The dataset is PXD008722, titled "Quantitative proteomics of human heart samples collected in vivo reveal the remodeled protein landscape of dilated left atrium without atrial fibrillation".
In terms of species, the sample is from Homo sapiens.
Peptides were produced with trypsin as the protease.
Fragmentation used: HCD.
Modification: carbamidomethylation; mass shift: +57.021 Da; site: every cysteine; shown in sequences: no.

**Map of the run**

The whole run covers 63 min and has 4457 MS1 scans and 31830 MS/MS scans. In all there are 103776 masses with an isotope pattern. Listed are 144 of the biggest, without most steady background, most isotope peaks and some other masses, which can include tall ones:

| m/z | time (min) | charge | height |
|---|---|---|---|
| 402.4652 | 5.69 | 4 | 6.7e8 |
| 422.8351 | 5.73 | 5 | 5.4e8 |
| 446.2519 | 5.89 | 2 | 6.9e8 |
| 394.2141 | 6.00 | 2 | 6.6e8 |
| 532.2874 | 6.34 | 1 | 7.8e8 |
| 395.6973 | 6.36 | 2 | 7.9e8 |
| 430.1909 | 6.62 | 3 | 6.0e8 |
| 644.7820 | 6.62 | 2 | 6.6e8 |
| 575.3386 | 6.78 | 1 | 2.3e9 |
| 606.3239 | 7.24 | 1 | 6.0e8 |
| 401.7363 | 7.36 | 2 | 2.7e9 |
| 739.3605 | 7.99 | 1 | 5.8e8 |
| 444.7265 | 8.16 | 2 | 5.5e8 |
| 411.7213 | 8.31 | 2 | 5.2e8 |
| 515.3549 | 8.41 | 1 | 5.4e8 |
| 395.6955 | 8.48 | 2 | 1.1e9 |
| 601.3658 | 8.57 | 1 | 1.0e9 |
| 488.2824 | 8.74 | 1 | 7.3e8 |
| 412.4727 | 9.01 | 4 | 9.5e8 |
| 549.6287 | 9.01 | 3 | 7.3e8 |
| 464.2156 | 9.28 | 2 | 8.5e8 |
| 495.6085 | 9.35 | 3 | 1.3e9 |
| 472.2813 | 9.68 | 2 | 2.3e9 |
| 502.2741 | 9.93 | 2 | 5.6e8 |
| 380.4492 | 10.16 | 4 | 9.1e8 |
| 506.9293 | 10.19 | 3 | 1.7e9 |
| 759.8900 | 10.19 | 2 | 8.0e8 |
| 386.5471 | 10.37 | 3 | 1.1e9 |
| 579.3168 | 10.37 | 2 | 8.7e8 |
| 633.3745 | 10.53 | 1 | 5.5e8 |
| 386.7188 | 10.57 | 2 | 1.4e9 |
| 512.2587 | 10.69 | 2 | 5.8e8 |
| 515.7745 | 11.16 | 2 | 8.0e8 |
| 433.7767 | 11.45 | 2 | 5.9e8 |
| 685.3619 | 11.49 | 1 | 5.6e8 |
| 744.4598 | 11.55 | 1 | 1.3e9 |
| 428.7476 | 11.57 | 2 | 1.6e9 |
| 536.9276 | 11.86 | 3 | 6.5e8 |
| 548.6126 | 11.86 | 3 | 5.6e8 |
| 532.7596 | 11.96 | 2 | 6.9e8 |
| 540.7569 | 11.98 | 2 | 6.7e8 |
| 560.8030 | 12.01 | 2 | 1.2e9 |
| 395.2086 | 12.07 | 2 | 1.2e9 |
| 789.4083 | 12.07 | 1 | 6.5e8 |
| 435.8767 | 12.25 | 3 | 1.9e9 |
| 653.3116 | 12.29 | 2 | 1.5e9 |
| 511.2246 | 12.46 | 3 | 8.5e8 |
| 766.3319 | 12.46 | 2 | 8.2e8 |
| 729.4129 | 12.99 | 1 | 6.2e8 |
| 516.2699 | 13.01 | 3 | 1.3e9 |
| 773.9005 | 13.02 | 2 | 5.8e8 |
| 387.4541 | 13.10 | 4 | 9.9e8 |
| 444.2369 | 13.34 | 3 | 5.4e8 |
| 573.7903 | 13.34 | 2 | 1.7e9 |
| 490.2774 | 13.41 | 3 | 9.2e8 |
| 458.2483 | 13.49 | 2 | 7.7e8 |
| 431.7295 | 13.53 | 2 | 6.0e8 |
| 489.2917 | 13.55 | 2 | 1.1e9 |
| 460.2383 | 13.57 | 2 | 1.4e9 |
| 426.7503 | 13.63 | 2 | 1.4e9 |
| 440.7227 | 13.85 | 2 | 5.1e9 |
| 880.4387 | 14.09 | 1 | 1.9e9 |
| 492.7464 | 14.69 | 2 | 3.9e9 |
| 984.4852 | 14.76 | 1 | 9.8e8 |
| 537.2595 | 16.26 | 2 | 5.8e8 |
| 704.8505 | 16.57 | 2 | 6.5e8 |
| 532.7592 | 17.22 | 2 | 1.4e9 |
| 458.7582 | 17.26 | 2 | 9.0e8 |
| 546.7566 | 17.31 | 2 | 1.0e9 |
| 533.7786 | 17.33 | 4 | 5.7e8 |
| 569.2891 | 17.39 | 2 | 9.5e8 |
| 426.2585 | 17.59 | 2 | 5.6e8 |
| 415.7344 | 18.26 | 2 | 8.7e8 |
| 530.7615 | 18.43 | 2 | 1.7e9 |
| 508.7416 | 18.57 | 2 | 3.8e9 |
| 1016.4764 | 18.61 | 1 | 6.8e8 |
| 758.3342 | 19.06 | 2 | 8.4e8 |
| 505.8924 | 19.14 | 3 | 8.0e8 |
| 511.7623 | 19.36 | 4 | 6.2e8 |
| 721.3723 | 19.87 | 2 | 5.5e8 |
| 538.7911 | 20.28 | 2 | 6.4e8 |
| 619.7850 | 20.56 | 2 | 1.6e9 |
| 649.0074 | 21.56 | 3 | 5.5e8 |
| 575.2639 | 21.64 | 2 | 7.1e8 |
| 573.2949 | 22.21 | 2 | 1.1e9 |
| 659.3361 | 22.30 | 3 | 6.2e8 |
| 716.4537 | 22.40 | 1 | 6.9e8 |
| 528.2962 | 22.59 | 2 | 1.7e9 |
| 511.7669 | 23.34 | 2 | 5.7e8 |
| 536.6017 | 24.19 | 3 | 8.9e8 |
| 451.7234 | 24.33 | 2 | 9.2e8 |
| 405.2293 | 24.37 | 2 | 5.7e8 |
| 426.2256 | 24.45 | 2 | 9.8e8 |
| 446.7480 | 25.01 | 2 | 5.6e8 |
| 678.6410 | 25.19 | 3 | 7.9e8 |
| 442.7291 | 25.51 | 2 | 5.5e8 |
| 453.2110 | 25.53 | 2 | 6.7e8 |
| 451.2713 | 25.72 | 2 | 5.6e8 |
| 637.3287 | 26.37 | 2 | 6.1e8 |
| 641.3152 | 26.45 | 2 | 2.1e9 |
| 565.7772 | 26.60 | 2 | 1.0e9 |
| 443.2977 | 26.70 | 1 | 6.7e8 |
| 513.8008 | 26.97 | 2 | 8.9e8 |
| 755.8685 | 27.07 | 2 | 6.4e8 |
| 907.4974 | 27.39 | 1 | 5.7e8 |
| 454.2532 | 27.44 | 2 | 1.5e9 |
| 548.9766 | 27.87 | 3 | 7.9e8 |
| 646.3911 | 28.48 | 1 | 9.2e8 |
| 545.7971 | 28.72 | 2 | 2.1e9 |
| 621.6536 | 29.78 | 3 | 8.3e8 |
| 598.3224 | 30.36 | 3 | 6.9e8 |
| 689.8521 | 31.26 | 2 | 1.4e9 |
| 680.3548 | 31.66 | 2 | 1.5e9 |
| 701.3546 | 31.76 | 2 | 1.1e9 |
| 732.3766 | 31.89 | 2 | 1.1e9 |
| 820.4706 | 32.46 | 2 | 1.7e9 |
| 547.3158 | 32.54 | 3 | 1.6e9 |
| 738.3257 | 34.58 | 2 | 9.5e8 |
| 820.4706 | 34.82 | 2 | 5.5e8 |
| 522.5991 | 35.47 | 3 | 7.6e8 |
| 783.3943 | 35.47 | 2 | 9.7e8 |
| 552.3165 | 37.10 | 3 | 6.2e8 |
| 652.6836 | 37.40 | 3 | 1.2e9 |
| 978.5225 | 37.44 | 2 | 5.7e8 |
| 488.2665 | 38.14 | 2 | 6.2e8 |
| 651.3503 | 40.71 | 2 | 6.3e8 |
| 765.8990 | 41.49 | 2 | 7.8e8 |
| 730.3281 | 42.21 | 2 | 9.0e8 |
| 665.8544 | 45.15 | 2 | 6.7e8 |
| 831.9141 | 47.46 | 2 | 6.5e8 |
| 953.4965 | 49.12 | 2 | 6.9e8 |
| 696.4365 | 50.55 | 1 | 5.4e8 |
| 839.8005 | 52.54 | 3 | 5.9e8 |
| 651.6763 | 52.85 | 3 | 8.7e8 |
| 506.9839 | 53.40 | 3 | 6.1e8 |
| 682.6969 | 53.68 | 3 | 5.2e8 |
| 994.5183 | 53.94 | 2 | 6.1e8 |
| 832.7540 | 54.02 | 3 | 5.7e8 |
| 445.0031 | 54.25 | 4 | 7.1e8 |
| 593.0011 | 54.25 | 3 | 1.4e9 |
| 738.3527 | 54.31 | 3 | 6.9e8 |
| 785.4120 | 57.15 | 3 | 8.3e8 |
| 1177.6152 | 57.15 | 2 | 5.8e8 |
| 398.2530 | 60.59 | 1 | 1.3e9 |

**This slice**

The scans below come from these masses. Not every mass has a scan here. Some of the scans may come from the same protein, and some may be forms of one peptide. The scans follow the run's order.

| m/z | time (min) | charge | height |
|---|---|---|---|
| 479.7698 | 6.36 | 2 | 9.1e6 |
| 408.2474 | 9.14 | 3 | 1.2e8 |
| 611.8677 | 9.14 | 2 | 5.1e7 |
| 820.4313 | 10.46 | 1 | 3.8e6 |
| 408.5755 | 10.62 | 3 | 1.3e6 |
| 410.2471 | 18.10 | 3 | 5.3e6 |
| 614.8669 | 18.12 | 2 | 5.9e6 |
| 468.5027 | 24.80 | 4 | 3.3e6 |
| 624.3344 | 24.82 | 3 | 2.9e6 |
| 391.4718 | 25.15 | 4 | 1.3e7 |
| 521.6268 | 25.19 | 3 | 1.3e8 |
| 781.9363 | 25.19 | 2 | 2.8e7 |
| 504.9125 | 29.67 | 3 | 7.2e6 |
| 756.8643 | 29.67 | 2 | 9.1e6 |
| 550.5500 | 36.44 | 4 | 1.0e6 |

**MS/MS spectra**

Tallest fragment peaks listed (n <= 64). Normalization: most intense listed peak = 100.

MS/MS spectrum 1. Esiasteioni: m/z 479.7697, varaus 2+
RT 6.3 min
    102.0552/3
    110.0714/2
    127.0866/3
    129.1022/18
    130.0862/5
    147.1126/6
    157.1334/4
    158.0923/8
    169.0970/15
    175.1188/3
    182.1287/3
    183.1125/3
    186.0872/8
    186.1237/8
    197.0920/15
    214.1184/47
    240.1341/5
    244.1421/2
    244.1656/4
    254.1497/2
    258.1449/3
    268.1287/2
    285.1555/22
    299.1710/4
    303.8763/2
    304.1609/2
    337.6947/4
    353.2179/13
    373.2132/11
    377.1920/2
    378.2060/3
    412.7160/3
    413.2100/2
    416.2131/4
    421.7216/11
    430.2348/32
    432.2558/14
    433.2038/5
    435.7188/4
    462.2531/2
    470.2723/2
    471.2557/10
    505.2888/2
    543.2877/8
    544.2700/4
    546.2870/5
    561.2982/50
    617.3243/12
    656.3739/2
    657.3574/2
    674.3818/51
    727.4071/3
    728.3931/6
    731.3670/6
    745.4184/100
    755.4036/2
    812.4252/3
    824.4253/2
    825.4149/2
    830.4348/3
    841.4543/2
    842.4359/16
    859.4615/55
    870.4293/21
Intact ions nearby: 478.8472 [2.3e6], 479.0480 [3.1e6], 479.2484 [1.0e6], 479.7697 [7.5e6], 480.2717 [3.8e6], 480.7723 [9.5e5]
Assignments: 147.1126 y1 | 432.2558 y3 | 561.2982 y4 | 674.3818 y5 | 337.6947 y5++ | 745.4184 y6 | 373.2132 y6++ | 859.4615 y7 | 430.2348 y7++ | 214.1184 b2 | 285.1555 b3 | 812.4252 b7 | 129.1022 y1-H2O | 130.0862 y1-NH3 | 258.1449 y2-H2O | 543.2877 y4-H2O | 544.2700 y4-NH3 | 656.3739 y5-H2O | 657.3574 y5-NH3 | 727.4071 y6-H2O | 728.3931 y6-NH3 | 841.4543 y7-H2O | 842.4359 y7-NH3 | 421.7216 y7-NH3++ | 197.0920 b2-NH3 | 268.1287 b3-NH3 | 186.1237 a2 | 471.2557 parent-NH3++ | 158.0923 NA-CO internal | 186.0872 NA internal | 299.1710 NAI internal | 470.2723 AIER internal | 102.0552 imm. E
Call: VNAIEREK
Confidence: 99%
Protein: Dystrophin (DMD, P11532)

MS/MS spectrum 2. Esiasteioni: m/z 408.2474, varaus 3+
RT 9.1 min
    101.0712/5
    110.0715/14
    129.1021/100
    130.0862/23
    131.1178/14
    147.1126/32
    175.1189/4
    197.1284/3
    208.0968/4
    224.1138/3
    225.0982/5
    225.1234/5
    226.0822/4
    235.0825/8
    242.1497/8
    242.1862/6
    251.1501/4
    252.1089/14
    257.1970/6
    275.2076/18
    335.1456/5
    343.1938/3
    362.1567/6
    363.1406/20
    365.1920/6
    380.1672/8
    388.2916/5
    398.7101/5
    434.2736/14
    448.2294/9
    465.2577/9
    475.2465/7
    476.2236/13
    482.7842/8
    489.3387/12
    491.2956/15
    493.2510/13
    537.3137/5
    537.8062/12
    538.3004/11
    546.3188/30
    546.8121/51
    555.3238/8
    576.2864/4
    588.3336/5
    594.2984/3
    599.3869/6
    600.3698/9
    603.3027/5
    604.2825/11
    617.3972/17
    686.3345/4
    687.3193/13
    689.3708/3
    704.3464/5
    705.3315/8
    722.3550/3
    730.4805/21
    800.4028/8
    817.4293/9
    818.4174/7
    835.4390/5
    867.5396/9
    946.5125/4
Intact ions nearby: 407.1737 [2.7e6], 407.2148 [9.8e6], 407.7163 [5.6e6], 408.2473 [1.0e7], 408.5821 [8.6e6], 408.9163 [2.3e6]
Assignments: 147.1126 y1 | 275.2076 y2 | 388.2916 y3 | 489.3387 y4 | 617.3972 y5 | 730.4805 y6 | 867.5396 y7 | 434.2736 y7++ | 491.2956 y8++ | 555.3238 y9++ | 242.1497 b2 | 493.2510 b4 | 835.4390 b7 | 129.1021 y1-H2O | 130.0862 y1-NH3 | 257.1970 y2-H2O | 599.3869 y5-H2O | 600.3698 y5-NH3 | 482.7842 y8-NH3++ | 546.3188 y9-H2O++ | 546.8121 y9-NH3++ | 225.1234 b2-NH3 | 476.2236 b4-NH3 | 817.4293 b7-H2O | 818.4174 b7-NH3 | 465.2577 a4 | 224.1138 NH-CO internal | 242.1862 LK internal | 251.1501 HI internal | 252.1089 NH internal | 365.1920 NHI internal | 380.1672 QNH internal | 101.0712 imm. Q | 110.0715 imm. H
Call: IQNHIQTLKK
Confidence: 99%
Protein: Dystrophin (DMD, P11532)

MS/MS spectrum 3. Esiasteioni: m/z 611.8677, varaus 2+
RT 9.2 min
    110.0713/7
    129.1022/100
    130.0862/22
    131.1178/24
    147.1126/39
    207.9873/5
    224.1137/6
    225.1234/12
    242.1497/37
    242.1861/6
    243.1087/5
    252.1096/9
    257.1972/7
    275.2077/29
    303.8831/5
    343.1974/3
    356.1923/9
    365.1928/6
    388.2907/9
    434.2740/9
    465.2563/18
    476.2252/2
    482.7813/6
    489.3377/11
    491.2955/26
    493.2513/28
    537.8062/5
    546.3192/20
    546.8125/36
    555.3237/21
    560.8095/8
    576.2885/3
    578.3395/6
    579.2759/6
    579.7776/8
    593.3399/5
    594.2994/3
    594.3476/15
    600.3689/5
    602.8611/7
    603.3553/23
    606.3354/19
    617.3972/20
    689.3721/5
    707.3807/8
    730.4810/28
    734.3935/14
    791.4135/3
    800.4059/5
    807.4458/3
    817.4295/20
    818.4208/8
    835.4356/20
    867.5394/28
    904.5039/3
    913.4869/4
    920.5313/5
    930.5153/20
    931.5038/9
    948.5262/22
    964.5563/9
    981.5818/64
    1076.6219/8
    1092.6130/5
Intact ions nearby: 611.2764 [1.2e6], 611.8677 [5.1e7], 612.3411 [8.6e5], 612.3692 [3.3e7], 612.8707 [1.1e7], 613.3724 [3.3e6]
The same neutral mass as scan 2, in a different charge state and at about the same time. The peaks in common include scan 2's y3, y4, y5, y6, y7, y7++, y8++ and y9++.
Assignments: 147.1126 y1 | 275.2077 y2 | 388.2907 y3 | 489.3377 y4 | 617.3972 y5 | 730.4810 y6 | 867.5394 y7 | 434.2740 y7++ | 981.5818 y8 | 491.2955 y8++ | 555.3237 y9++ | 242.1497 b2 | 356.1923 b3 | 493.2513 b4 | 606.3354 b5 | 734.3935 b6 | 835.4356 b7 | 948.5262 b8 | 1076.6219 b9 | 129.1022 y1-H2O | 130.0862 y1-NH3 | 257.1972 y2-H2O | 600.3689 y5-NH3 | 964.5563 y8-NH3 | 482.7813 y8-NH3++ | 1092.6130 y9-NH3 | 546.3192 y9-H2O++ | 546.8125 y9-NH3++ | 225.1234 b2-NH3 | 476.2252 b4-NH3 | 817.4295 b7-H2O | 818.4208 b7-NH3 | 930.5153 b8-H2O | 931.5038 b8-NH3 | 465.2563 a4 | 578.3395 a5 | 807.4458 a7 | 920.5313 a8 | 602.8611 parent-H2O++ | 603.3553 parent-NH3++ | 224.1137 NH-CO internal | 242.1861 LK internal | 243.1087 QN internal | 252.1096 NH internal | 343.1974 IQT internal | 365.1928 NHI internal | 110.0713 imm. H
Call: IQNHIQTLKK
Confidence: 99%
Protein: Dystrophin (DMD, P11532)

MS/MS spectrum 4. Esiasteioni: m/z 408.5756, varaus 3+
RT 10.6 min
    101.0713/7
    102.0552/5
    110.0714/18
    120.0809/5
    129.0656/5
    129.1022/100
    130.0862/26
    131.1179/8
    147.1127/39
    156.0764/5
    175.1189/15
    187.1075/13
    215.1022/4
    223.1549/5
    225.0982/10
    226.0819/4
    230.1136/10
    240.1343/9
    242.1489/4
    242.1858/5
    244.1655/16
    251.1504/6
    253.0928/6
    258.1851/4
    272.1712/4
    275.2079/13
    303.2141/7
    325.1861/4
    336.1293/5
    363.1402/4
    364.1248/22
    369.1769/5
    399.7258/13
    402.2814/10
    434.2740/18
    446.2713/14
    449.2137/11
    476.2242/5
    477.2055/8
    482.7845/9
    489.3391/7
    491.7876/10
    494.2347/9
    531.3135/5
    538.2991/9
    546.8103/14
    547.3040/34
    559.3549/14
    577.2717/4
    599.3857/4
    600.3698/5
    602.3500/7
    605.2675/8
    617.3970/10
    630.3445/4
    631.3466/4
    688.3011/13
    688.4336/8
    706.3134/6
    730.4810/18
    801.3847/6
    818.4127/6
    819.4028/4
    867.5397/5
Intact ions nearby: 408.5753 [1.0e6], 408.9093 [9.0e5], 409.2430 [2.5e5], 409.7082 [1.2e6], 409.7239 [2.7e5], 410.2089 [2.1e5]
Relative to scan 3, this peptide measures about 0.98 Da heavier. Shared peaks include that scan's b2, y1, y2, y4, y5, y6, y7 and y7++. Shifted by that mass, divided by the ion's charge: scan 3's b4 to 494.2347, y8++ to 491.7876.
Assignments: 147.1127 y1 | 275.2079 y2 | 489.3391 y4 | 617.3970 y5 | 730.4810 y6 | 867.5397 y7 | 434.2740 y7++ | 491.7876 y8++ | 242.1489 b2 | 494.2347 b4 | 129.1022 y1-H2O | 130.0862 y1-NH3 | 599.3857 y5-H2O | 600.3698 y5-NH3 | 482.7845 y8-H2O++ | 546.8103 y9-H2O++ | 547.3040 y9-NH3++ | 476.2242 b4-H2O | 477.2055 b4-NH3 | 818.4127 b7-H2O | 819.4028 b7-NH3 | 101.0713 imm. Q | 110.0714 imm. H
Call: IQN[+0.9840]HIQTLKK
Confidence: 98%
Protein: Dystrophin (DMD, P11532)

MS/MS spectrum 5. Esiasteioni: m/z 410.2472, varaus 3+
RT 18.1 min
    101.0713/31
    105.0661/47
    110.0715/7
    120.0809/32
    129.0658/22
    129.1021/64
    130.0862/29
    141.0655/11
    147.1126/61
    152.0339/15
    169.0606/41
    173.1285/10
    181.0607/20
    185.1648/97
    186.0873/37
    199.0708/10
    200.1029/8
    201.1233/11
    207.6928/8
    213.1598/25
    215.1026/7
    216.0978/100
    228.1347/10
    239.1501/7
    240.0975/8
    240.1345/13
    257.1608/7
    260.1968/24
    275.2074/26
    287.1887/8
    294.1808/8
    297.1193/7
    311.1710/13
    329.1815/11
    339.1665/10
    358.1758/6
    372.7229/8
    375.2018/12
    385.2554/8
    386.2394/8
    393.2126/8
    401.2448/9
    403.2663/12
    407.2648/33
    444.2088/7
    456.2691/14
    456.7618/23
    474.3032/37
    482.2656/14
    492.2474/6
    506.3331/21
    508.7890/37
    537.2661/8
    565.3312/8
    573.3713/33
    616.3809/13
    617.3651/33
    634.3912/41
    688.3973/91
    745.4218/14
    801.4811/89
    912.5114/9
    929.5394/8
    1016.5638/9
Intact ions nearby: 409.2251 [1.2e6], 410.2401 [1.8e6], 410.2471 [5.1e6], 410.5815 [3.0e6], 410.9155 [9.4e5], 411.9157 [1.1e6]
Assignments: 147.1126 y1 | 275.2074 y2 | 403.2663 y3 | 474.3032 y4 | 573.3713 y5 | 287.1887 y5++ | 688.3973 y6 | 801.4811 y7 | 401.2448 y7++ | 929.5394 y8 | 1016.5638 y9 | 508.7890 y9++ | 565.3312 y10++ | 213.1598 b2 | 129.1021 y1-H2O | 130.0862 y1-NH3 | 385.2554 y3-H2O | 386.2394 y3-NH3 | 912.5114 y8-NH3 | 456.2691 y8-H2O++ | 456.7618 y8-NH3++ | 185.1648 a2 | 173.1285 LS-CO internal | 200.1029 AQ internal | 201.1233 LS internal | 215.1026 DV internal | 216.0978 SQ internal | 257.1608 QK internal | 311.1710 LSQ-H2O internal | 329.1815 LSQ internal | 444.2088 SQID internal | 101.0713 imm. Q
Call: VLSQIDVAQKK
Confidence: 99%
Protein: Dystrophin (DMD, P11532)

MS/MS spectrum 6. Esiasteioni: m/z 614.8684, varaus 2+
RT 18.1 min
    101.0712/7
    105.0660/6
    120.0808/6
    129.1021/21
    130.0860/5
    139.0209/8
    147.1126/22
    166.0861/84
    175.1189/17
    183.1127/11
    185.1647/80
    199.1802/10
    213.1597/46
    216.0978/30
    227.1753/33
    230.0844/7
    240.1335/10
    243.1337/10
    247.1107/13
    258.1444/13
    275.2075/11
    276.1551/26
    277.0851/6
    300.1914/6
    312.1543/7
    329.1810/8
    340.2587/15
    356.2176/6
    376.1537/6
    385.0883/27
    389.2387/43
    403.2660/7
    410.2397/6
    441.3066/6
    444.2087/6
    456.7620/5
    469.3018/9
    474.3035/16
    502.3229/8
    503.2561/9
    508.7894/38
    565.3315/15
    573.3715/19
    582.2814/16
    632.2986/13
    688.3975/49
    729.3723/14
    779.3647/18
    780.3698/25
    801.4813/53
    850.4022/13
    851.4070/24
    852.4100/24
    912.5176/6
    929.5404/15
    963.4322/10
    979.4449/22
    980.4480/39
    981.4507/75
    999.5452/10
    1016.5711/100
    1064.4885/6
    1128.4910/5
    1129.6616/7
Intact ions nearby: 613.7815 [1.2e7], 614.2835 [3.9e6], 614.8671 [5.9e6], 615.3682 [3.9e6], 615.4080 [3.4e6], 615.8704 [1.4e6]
The same neutral mass as scan 5, in a different charge state and at about the same time. Shared peaks include that scan's y4, y5, y6, y7, y8, y9, y9++ and y10++.
Assignments: 147.1126 y1 | 275.2075 y2 | 403.2660 y3 | 474.3035 y4 | 573.3715 y5 | 688.3975 y6 | 801.4813 y7 | 929.5404 y8 | 1016.5711 y9 | 508.7894 y9++ | 1129.6616 y10 | 565.3315 y10++ | 213.1597 b2 | 300.1914 b3 | 129.1021 y1-H2O | 130.0860 y1-NH3 | 912.5176 y8-NH3 | 456.7620 y8-NH3++ | 999.5452 y9-NH3 | 410.2397 b4-H2O | 185.1647 a2 | 216.0978 SQ internal | 329.1810 LSQ internal | 444.2087 SQID internal | 101.0712 imm. Q
Call: VLSQIDVAQKK
Confidence: 99%
Protein: Dystrophin (DMD, P11532)
Further peaks fit a co-eluting peptide: VM[+15.9949]EAFEQAER (2+), giving 175.1189 y1 | 247.1107 b2 | 376.1537 b3 | 503.2561 y4 | 632.2986 y5 | 779.3647 y6 | 850.4022 y7 | 979.4449 y8

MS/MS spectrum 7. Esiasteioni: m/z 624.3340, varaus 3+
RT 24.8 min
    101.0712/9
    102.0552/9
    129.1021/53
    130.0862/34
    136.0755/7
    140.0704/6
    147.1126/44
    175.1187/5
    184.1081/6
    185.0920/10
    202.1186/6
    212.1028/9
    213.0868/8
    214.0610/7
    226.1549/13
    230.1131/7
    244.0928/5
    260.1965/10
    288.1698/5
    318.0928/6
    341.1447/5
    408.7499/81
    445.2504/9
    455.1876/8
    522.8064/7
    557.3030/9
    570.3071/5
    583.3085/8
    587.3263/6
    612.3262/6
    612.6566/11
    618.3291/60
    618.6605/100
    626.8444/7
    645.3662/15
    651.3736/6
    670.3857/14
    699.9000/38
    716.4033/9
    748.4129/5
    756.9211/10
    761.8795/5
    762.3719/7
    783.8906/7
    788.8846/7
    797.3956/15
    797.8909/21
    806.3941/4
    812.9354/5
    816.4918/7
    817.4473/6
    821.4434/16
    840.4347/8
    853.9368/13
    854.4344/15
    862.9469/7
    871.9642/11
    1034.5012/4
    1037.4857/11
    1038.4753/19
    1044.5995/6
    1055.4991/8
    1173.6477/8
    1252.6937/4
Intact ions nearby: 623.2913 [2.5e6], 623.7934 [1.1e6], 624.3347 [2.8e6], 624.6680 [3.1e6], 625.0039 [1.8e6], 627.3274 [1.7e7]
Assignments: 147.1126 y1 | 260.1965 y2 | 816.4918 y7 | 408.7499 y7++ | 1044.5995 y9 | 522.8064 y9++ | 1173.6477 y10 | 587.3263 y10++ | 651.3736 y11++ | 699.9000 y12++ | 756.9211 y13++ | 821.4434 y14++ | 871.9642 y15++ | 230.1131 b2 | 1055.4991 b9 | 806.3941 b14++ | 862.9469 b15++ | 129.1021 y1-H2O | 130.0862 y1-NH3 | 748.4129 y13-NH3++ | 812.9354 y14-NH3++ | 212.1028 b2-H2O | 213.0868 b2-NH3 | 341.1447 b3-H2O | 455.1876 b4-H2O | 1037.4857 b9-H2O | 1038.4753 b9-NH3 | 761.8795 b13-H2O++ | 762.3719 b13-NH3++ | 797.3956 b14-H2O++ | 797.8909 b14-NH3++ | 853.9368 b15-H2O++ | 854.4344 b15-NH3++ | 101.0712 a1 | 202.1186 a2 | 618.3291 parent-H2O+++ | 618.6605 parent-NH3+++ | 226.1549 PK internal | 244.0928 EN internal | 583.3085 PKELD internal | 102.0552 imm. E
Call: QTENPKELDERVTALK
Confidence: 99%
Protein: Dystrophin (DMD, P11532)

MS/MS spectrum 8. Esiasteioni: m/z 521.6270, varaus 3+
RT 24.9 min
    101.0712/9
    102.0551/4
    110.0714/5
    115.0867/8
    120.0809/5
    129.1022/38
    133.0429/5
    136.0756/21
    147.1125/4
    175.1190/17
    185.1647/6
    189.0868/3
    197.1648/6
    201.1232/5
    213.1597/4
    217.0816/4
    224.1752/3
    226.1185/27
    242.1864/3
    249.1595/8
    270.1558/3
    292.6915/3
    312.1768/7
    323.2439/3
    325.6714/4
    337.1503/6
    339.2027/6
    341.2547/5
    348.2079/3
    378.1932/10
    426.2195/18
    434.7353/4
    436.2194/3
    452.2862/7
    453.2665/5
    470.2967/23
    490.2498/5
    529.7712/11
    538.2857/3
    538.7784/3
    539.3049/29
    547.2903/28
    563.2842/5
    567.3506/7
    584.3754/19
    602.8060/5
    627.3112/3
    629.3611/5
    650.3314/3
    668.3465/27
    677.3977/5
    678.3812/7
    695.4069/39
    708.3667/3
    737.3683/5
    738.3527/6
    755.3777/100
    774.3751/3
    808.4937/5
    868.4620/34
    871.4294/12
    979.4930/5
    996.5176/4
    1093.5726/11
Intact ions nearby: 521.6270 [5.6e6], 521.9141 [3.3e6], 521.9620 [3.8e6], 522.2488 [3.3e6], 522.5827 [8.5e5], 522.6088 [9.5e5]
Assignments: 175.1190 y1 | 312.1768 y2 | 426.2195 y3 | 539.3049 y4 | 270.1558 y4++ | 668.3465 y5 | 755.3777 y6 | 378.1932 y6++ | 868.4620 y7 | 434.7353 y7++ | 996.5176 y8 | 1093.5726 y9 | 547.2903 y9++ | 242.1864 b2 | 341.2547 b3 | 470.2967 b4 | 567.3506 b5 | 695.4069 b6 | 348.2079 b6++ | 808.4937 b7 | 650.3314 y5-H2O | 325.6714 y5-H2O++ | 737.3683 y6-H2O | 738.3527 y6-NH3 | 979.4930 y8-NH3 | 490.2498 y8-NH3++ | 538.2857 y9-H2O++ | 538.7784 y9-NH3++ | 602.8060 y10-H2O++ | 224.1752 b2-H2O | 323.2439 b3-H2O | 452.2862 b4-H2O | 453.2665 b4-NH3 | 677.3977 b6-H2O | 678.3812 b6-NH3 | 339.2027 b6-H2O++ | 185.1647 LV-CO internal | 189.0868 SE-CO internal | 201.1232 IS internal | 213.1597 LV internal | 217.0816 SE internal | 226.1185 PQ internal | 101.0712 imm. Q | 102.0551 imm. E | 110.0714 imm. H
Call: KLVEPQISELNHR
Confidence: 99%
Protein: Dystrophin (DMD, P11532)

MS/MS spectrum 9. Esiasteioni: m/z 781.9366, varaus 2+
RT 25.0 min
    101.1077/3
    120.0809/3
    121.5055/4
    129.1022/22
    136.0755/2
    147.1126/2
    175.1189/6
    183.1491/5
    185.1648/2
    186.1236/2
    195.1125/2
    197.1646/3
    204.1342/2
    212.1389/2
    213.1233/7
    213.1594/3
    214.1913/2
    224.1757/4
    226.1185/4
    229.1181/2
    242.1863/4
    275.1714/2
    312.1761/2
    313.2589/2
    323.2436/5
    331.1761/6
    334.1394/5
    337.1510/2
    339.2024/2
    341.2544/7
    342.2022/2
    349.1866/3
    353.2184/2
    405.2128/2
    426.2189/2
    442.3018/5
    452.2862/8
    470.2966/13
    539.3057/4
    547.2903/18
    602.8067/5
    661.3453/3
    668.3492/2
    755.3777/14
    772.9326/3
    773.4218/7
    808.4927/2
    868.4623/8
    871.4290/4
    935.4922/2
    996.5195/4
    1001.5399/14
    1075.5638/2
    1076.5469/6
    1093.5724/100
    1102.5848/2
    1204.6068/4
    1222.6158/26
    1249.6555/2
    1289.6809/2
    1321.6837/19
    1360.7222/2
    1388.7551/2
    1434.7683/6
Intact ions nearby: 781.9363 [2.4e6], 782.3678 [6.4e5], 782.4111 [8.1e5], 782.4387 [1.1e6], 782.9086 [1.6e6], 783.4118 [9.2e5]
The same neutral mass as scan 8, at another charge and at about the same time. Recurring here: that scan's y3, y4, y5, y6, y7, y8, y9 and y9++.
Assignments: 175.1189 y1 | 312.1761 y2 | 426.2189 y3 | 539.3057 y4 | 668.3492 y5 | 755.3777 y6 | 868.4623 y7 | 996.5195 y8 | 1093.5724 y9 | 547.2903 y9++ | 1222.6158 y10 | 1321.6837 y11 | 661.3453 y11++ | 1434.7683 y12 | 242.1863 b2 | 341.2544 b3 | 470.2966 b4 | 808.4927 b7 | 1388.7551 b12 | 1075.5638 y9-H2O | 1076.5469 y9-NH3 | 1204.6068 y10-H2O | 602.8067 y10-H2O++ | 224.1757 b2-H2O | 323.2436 b3-H2O | 452.2862 b4-H2O | 339.2024 b6-H2O++ | 101.1077 a1 | 214.1913 a2 | 313.2589 a3 | 442.3018 a4 | 772.9326 parent-H2O++ | 773.4218 parent-NH3++ | 185.1648 LV-CO internal | 213.1594 LV internal | 226.1185 PQ internal | 229.1181 VE internal | 342.2022 LVE internal
Call: KLVEPQISELNHR
Confidence: 99%
Protein: Dystrophin (DMD, P11532)

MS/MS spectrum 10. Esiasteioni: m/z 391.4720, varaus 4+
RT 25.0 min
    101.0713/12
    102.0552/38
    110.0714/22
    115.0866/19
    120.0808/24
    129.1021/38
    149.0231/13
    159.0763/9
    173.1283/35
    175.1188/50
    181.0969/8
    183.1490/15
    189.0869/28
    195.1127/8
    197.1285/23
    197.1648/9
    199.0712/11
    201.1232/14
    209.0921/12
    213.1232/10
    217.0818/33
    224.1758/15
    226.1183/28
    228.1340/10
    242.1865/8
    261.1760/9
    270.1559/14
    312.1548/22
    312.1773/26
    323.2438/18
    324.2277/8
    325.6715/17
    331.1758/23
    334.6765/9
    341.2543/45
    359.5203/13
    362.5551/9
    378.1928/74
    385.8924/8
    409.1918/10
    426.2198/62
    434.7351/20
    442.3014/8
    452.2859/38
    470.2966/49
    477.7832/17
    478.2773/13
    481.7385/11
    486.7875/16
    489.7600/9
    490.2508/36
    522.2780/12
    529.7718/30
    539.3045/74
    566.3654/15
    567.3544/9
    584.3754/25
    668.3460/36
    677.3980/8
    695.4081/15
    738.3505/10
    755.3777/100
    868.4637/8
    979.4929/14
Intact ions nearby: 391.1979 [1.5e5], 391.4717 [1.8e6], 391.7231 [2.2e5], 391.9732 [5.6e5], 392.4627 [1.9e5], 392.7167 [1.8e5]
The same neutral mass as scan 9, at another charge and at about the same time. The peaks in common include that scan's b4, y1, y2, y3, y4, y5, y6 and y7.
Assignments: 175.1188 y1 | 312.1773 y2 | 426.2198 y3 | 539.3045 y4 | 270.1559 y4++ | 668.3460 y5 | 334.6765 y5++ | 755.3777 y6 | 378.1928 y6++ | 868.4637 y7 | 434.7351 y7++ | 331.1758 y11++++ | 242.1865 b2 | 341.2543 b3 | 470.2966 b4 | 567.3544 b5 | 695.4081 b6 | 409.1918 y3-NH3 | 522.2780 y4-NH3 | 325.6715 y5-H2O++ | 738.3505 y6-NH3 | 979.4929 y8-NH3 | 489.7600 y8-H2O++ | 490.2508 y8-NH3++ | 224.1758 b2-H2O | 323.2438 b3-H2O | 324.2277 b3-NH3 | 452.2859 b4-H2O | 677.3980 b6-H2O | 442.3014 a4 | 173.1283 IS-CO internal | 189.0869 SE-CO internal | 199.0712 SE-H2O internal | 201.1232 IS internal | 217.0818 SE internal | 226.1183 PQ internal | 228.1340 LN internal | 101.0713 imm. Q | 102.0552 imm. E | 110.0714 imm. H
Call: KLVEPQISELNHR
Confidence: 99%
Protein: Dystrophin (DMD, P11532)

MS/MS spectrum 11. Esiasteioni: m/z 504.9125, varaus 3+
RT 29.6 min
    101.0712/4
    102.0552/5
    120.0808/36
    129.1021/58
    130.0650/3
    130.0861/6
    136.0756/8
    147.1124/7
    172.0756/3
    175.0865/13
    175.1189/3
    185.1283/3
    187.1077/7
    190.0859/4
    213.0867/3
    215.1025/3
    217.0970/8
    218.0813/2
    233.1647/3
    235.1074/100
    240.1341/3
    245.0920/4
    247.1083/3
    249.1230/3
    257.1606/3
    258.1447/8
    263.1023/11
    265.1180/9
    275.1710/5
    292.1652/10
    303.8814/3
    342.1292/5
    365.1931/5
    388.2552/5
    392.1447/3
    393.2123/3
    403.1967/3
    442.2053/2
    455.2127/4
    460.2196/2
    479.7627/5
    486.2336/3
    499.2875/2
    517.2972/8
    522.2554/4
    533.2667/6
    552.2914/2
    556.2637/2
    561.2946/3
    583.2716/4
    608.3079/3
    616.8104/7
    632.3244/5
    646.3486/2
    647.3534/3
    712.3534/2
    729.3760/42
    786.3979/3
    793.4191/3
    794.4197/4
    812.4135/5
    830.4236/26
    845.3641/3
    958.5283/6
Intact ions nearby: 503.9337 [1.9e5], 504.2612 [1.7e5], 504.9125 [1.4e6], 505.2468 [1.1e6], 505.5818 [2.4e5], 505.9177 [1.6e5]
Assignments: 147.1124 y1 | 275.1710 y2 | 388.2552 y3 | 517.2972 y4 | 632.3244 y5 | 729.3760 y6 | 365.1931 y6++ | 830.4236 y7 | 479.7627 y8++ | 561.2946 y9++ | 263.1023 b2 | 392.1447 b3 | 129.1021 y1-H2O | 130.0861 y1-NH3 | 257.1606 y2-H2O | 258.1447 y2-NH3 | 499.2875 y4-H2O | 712.3534 y6-NH3 | 812.4135 y7-H2O | 552.2914 y9-H2O++ | 616.8104 y10-H2O++ | 245.0920 b2-H2O | 235.1074 a2 | 213.0867 PD internal | 292.1652 YK internal | 342.1292 PDE internal | 393.2123 YKT internal | 455.2127 PDEL internal | 522.2554 EYKT internal | 583.2716 PDELQ internal | 101.0712 imm. Q | 102.0552 imm. E | 120.0808 imm. F | 136.0756 imm. Y
Call: DFEYKTPDELQK
Confidence: 99%
Protein: Dystrophin (DMD, P11532)

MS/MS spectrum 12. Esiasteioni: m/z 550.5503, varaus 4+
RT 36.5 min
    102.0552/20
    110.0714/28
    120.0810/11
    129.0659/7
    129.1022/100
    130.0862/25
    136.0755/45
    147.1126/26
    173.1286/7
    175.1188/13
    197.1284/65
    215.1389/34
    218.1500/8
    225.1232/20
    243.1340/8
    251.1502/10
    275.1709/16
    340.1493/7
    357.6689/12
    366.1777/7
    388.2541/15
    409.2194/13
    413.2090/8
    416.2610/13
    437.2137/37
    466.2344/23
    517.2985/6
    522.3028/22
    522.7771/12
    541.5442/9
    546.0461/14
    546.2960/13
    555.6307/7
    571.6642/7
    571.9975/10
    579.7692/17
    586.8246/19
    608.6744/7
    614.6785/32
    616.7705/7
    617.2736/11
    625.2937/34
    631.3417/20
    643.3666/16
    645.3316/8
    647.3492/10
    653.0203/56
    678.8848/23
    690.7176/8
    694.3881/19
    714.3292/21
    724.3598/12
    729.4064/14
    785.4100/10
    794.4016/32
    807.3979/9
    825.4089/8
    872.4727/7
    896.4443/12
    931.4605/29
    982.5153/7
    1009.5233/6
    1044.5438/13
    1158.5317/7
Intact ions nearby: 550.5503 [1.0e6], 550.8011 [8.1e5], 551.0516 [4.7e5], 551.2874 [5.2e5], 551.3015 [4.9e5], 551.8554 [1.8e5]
Assignments: 147.1126 y1 | 218.1500 y2 | 275.1709 y3 | 388.2541 y4 | 517.2985 y5 | 631.3417 y6 | 794.4016 y7 | 931.4605 y8 | 466.2344 y8++ | 1044.5438 y9 | 522.7771 y9++ | 586.8246 y10++ | 643.3666 y11++ | 678.8848 y12++ | 729.4064 y13++ | 571.6642 y15+++ | 614.6785 y16+++ | 653.0203 y17+++ | 690.7176 y18+++ | 243.1340 b2 | 129.1022 y1-H2O | 130.0862 y1-NH3 | 225.1232 b2-H2O | 340.1493 b3-H2O | 625.2937 b5-H2O | 724.3598 b6-H2O | 825.4089 b7-H2O | 413.2090 b7-H2O++ | 896.4443 b8-H2O | 1009.5233 b9-H2O | 694.3881 b12-H2O++ | 982.5153 b17-H2O++ | 102.0552 a1 | 215.1389 a2 | 546.0461 parent-H2O++++ | 546.2960 parent-NH3++++ | 129.0659 GA internal | 251.1502 LH internal | 110.0714 imm. H | 136.0755 imm. Y | 571.9975 y15+++ isotope
Call: ELDERVTALKLHYNELGAK
Confidence: 99%
Protein: Dystrophin (DMD, P11532)

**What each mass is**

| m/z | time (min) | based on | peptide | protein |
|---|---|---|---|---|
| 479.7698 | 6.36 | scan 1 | VNAIEREK | DMD |
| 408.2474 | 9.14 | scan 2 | IQNHIQTLKK | DMD |
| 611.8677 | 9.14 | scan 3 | IQNHIQTLKK | DMD |
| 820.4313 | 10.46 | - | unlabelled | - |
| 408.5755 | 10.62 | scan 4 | IQN[+0.9840]HIQTLKK | DMD |
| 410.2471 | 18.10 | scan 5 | VLSQIDVAQKK | DMD |
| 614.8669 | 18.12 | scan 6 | VLSQIDVAQKK | DMD |
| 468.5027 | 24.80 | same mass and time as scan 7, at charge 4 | QTENPKELDERVTALK | DMD |
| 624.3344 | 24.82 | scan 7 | QTENPKELDERVTALK | DMD |
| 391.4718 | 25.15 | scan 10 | KLVEPQISELNHR | DMD |
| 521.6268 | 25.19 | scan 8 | KLVEPQISELNHR | DMD |
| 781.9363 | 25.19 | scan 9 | KLVEPQISELNHR | DMD |
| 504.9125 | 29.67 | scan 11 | DFEYKTPDELQK | DMD |
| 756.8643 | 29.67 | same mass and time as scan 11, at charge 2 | DFEYKTPDELQK | DMD |
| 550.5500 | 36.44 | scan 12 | ELDERVTALKLHYNELGAK | DMD |

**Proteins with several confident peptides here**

- Scans 1, 2, 3, 4, 5, 6, 7, 8, 9, 10, 11 and 12: 7 peptides of Dystrophin (DMD, P11532). These scans cover residues 763-770, 1053-1062, 1184-1195, 1440-1450, 1534-1558 and 1751-1763 of its 3685 residues.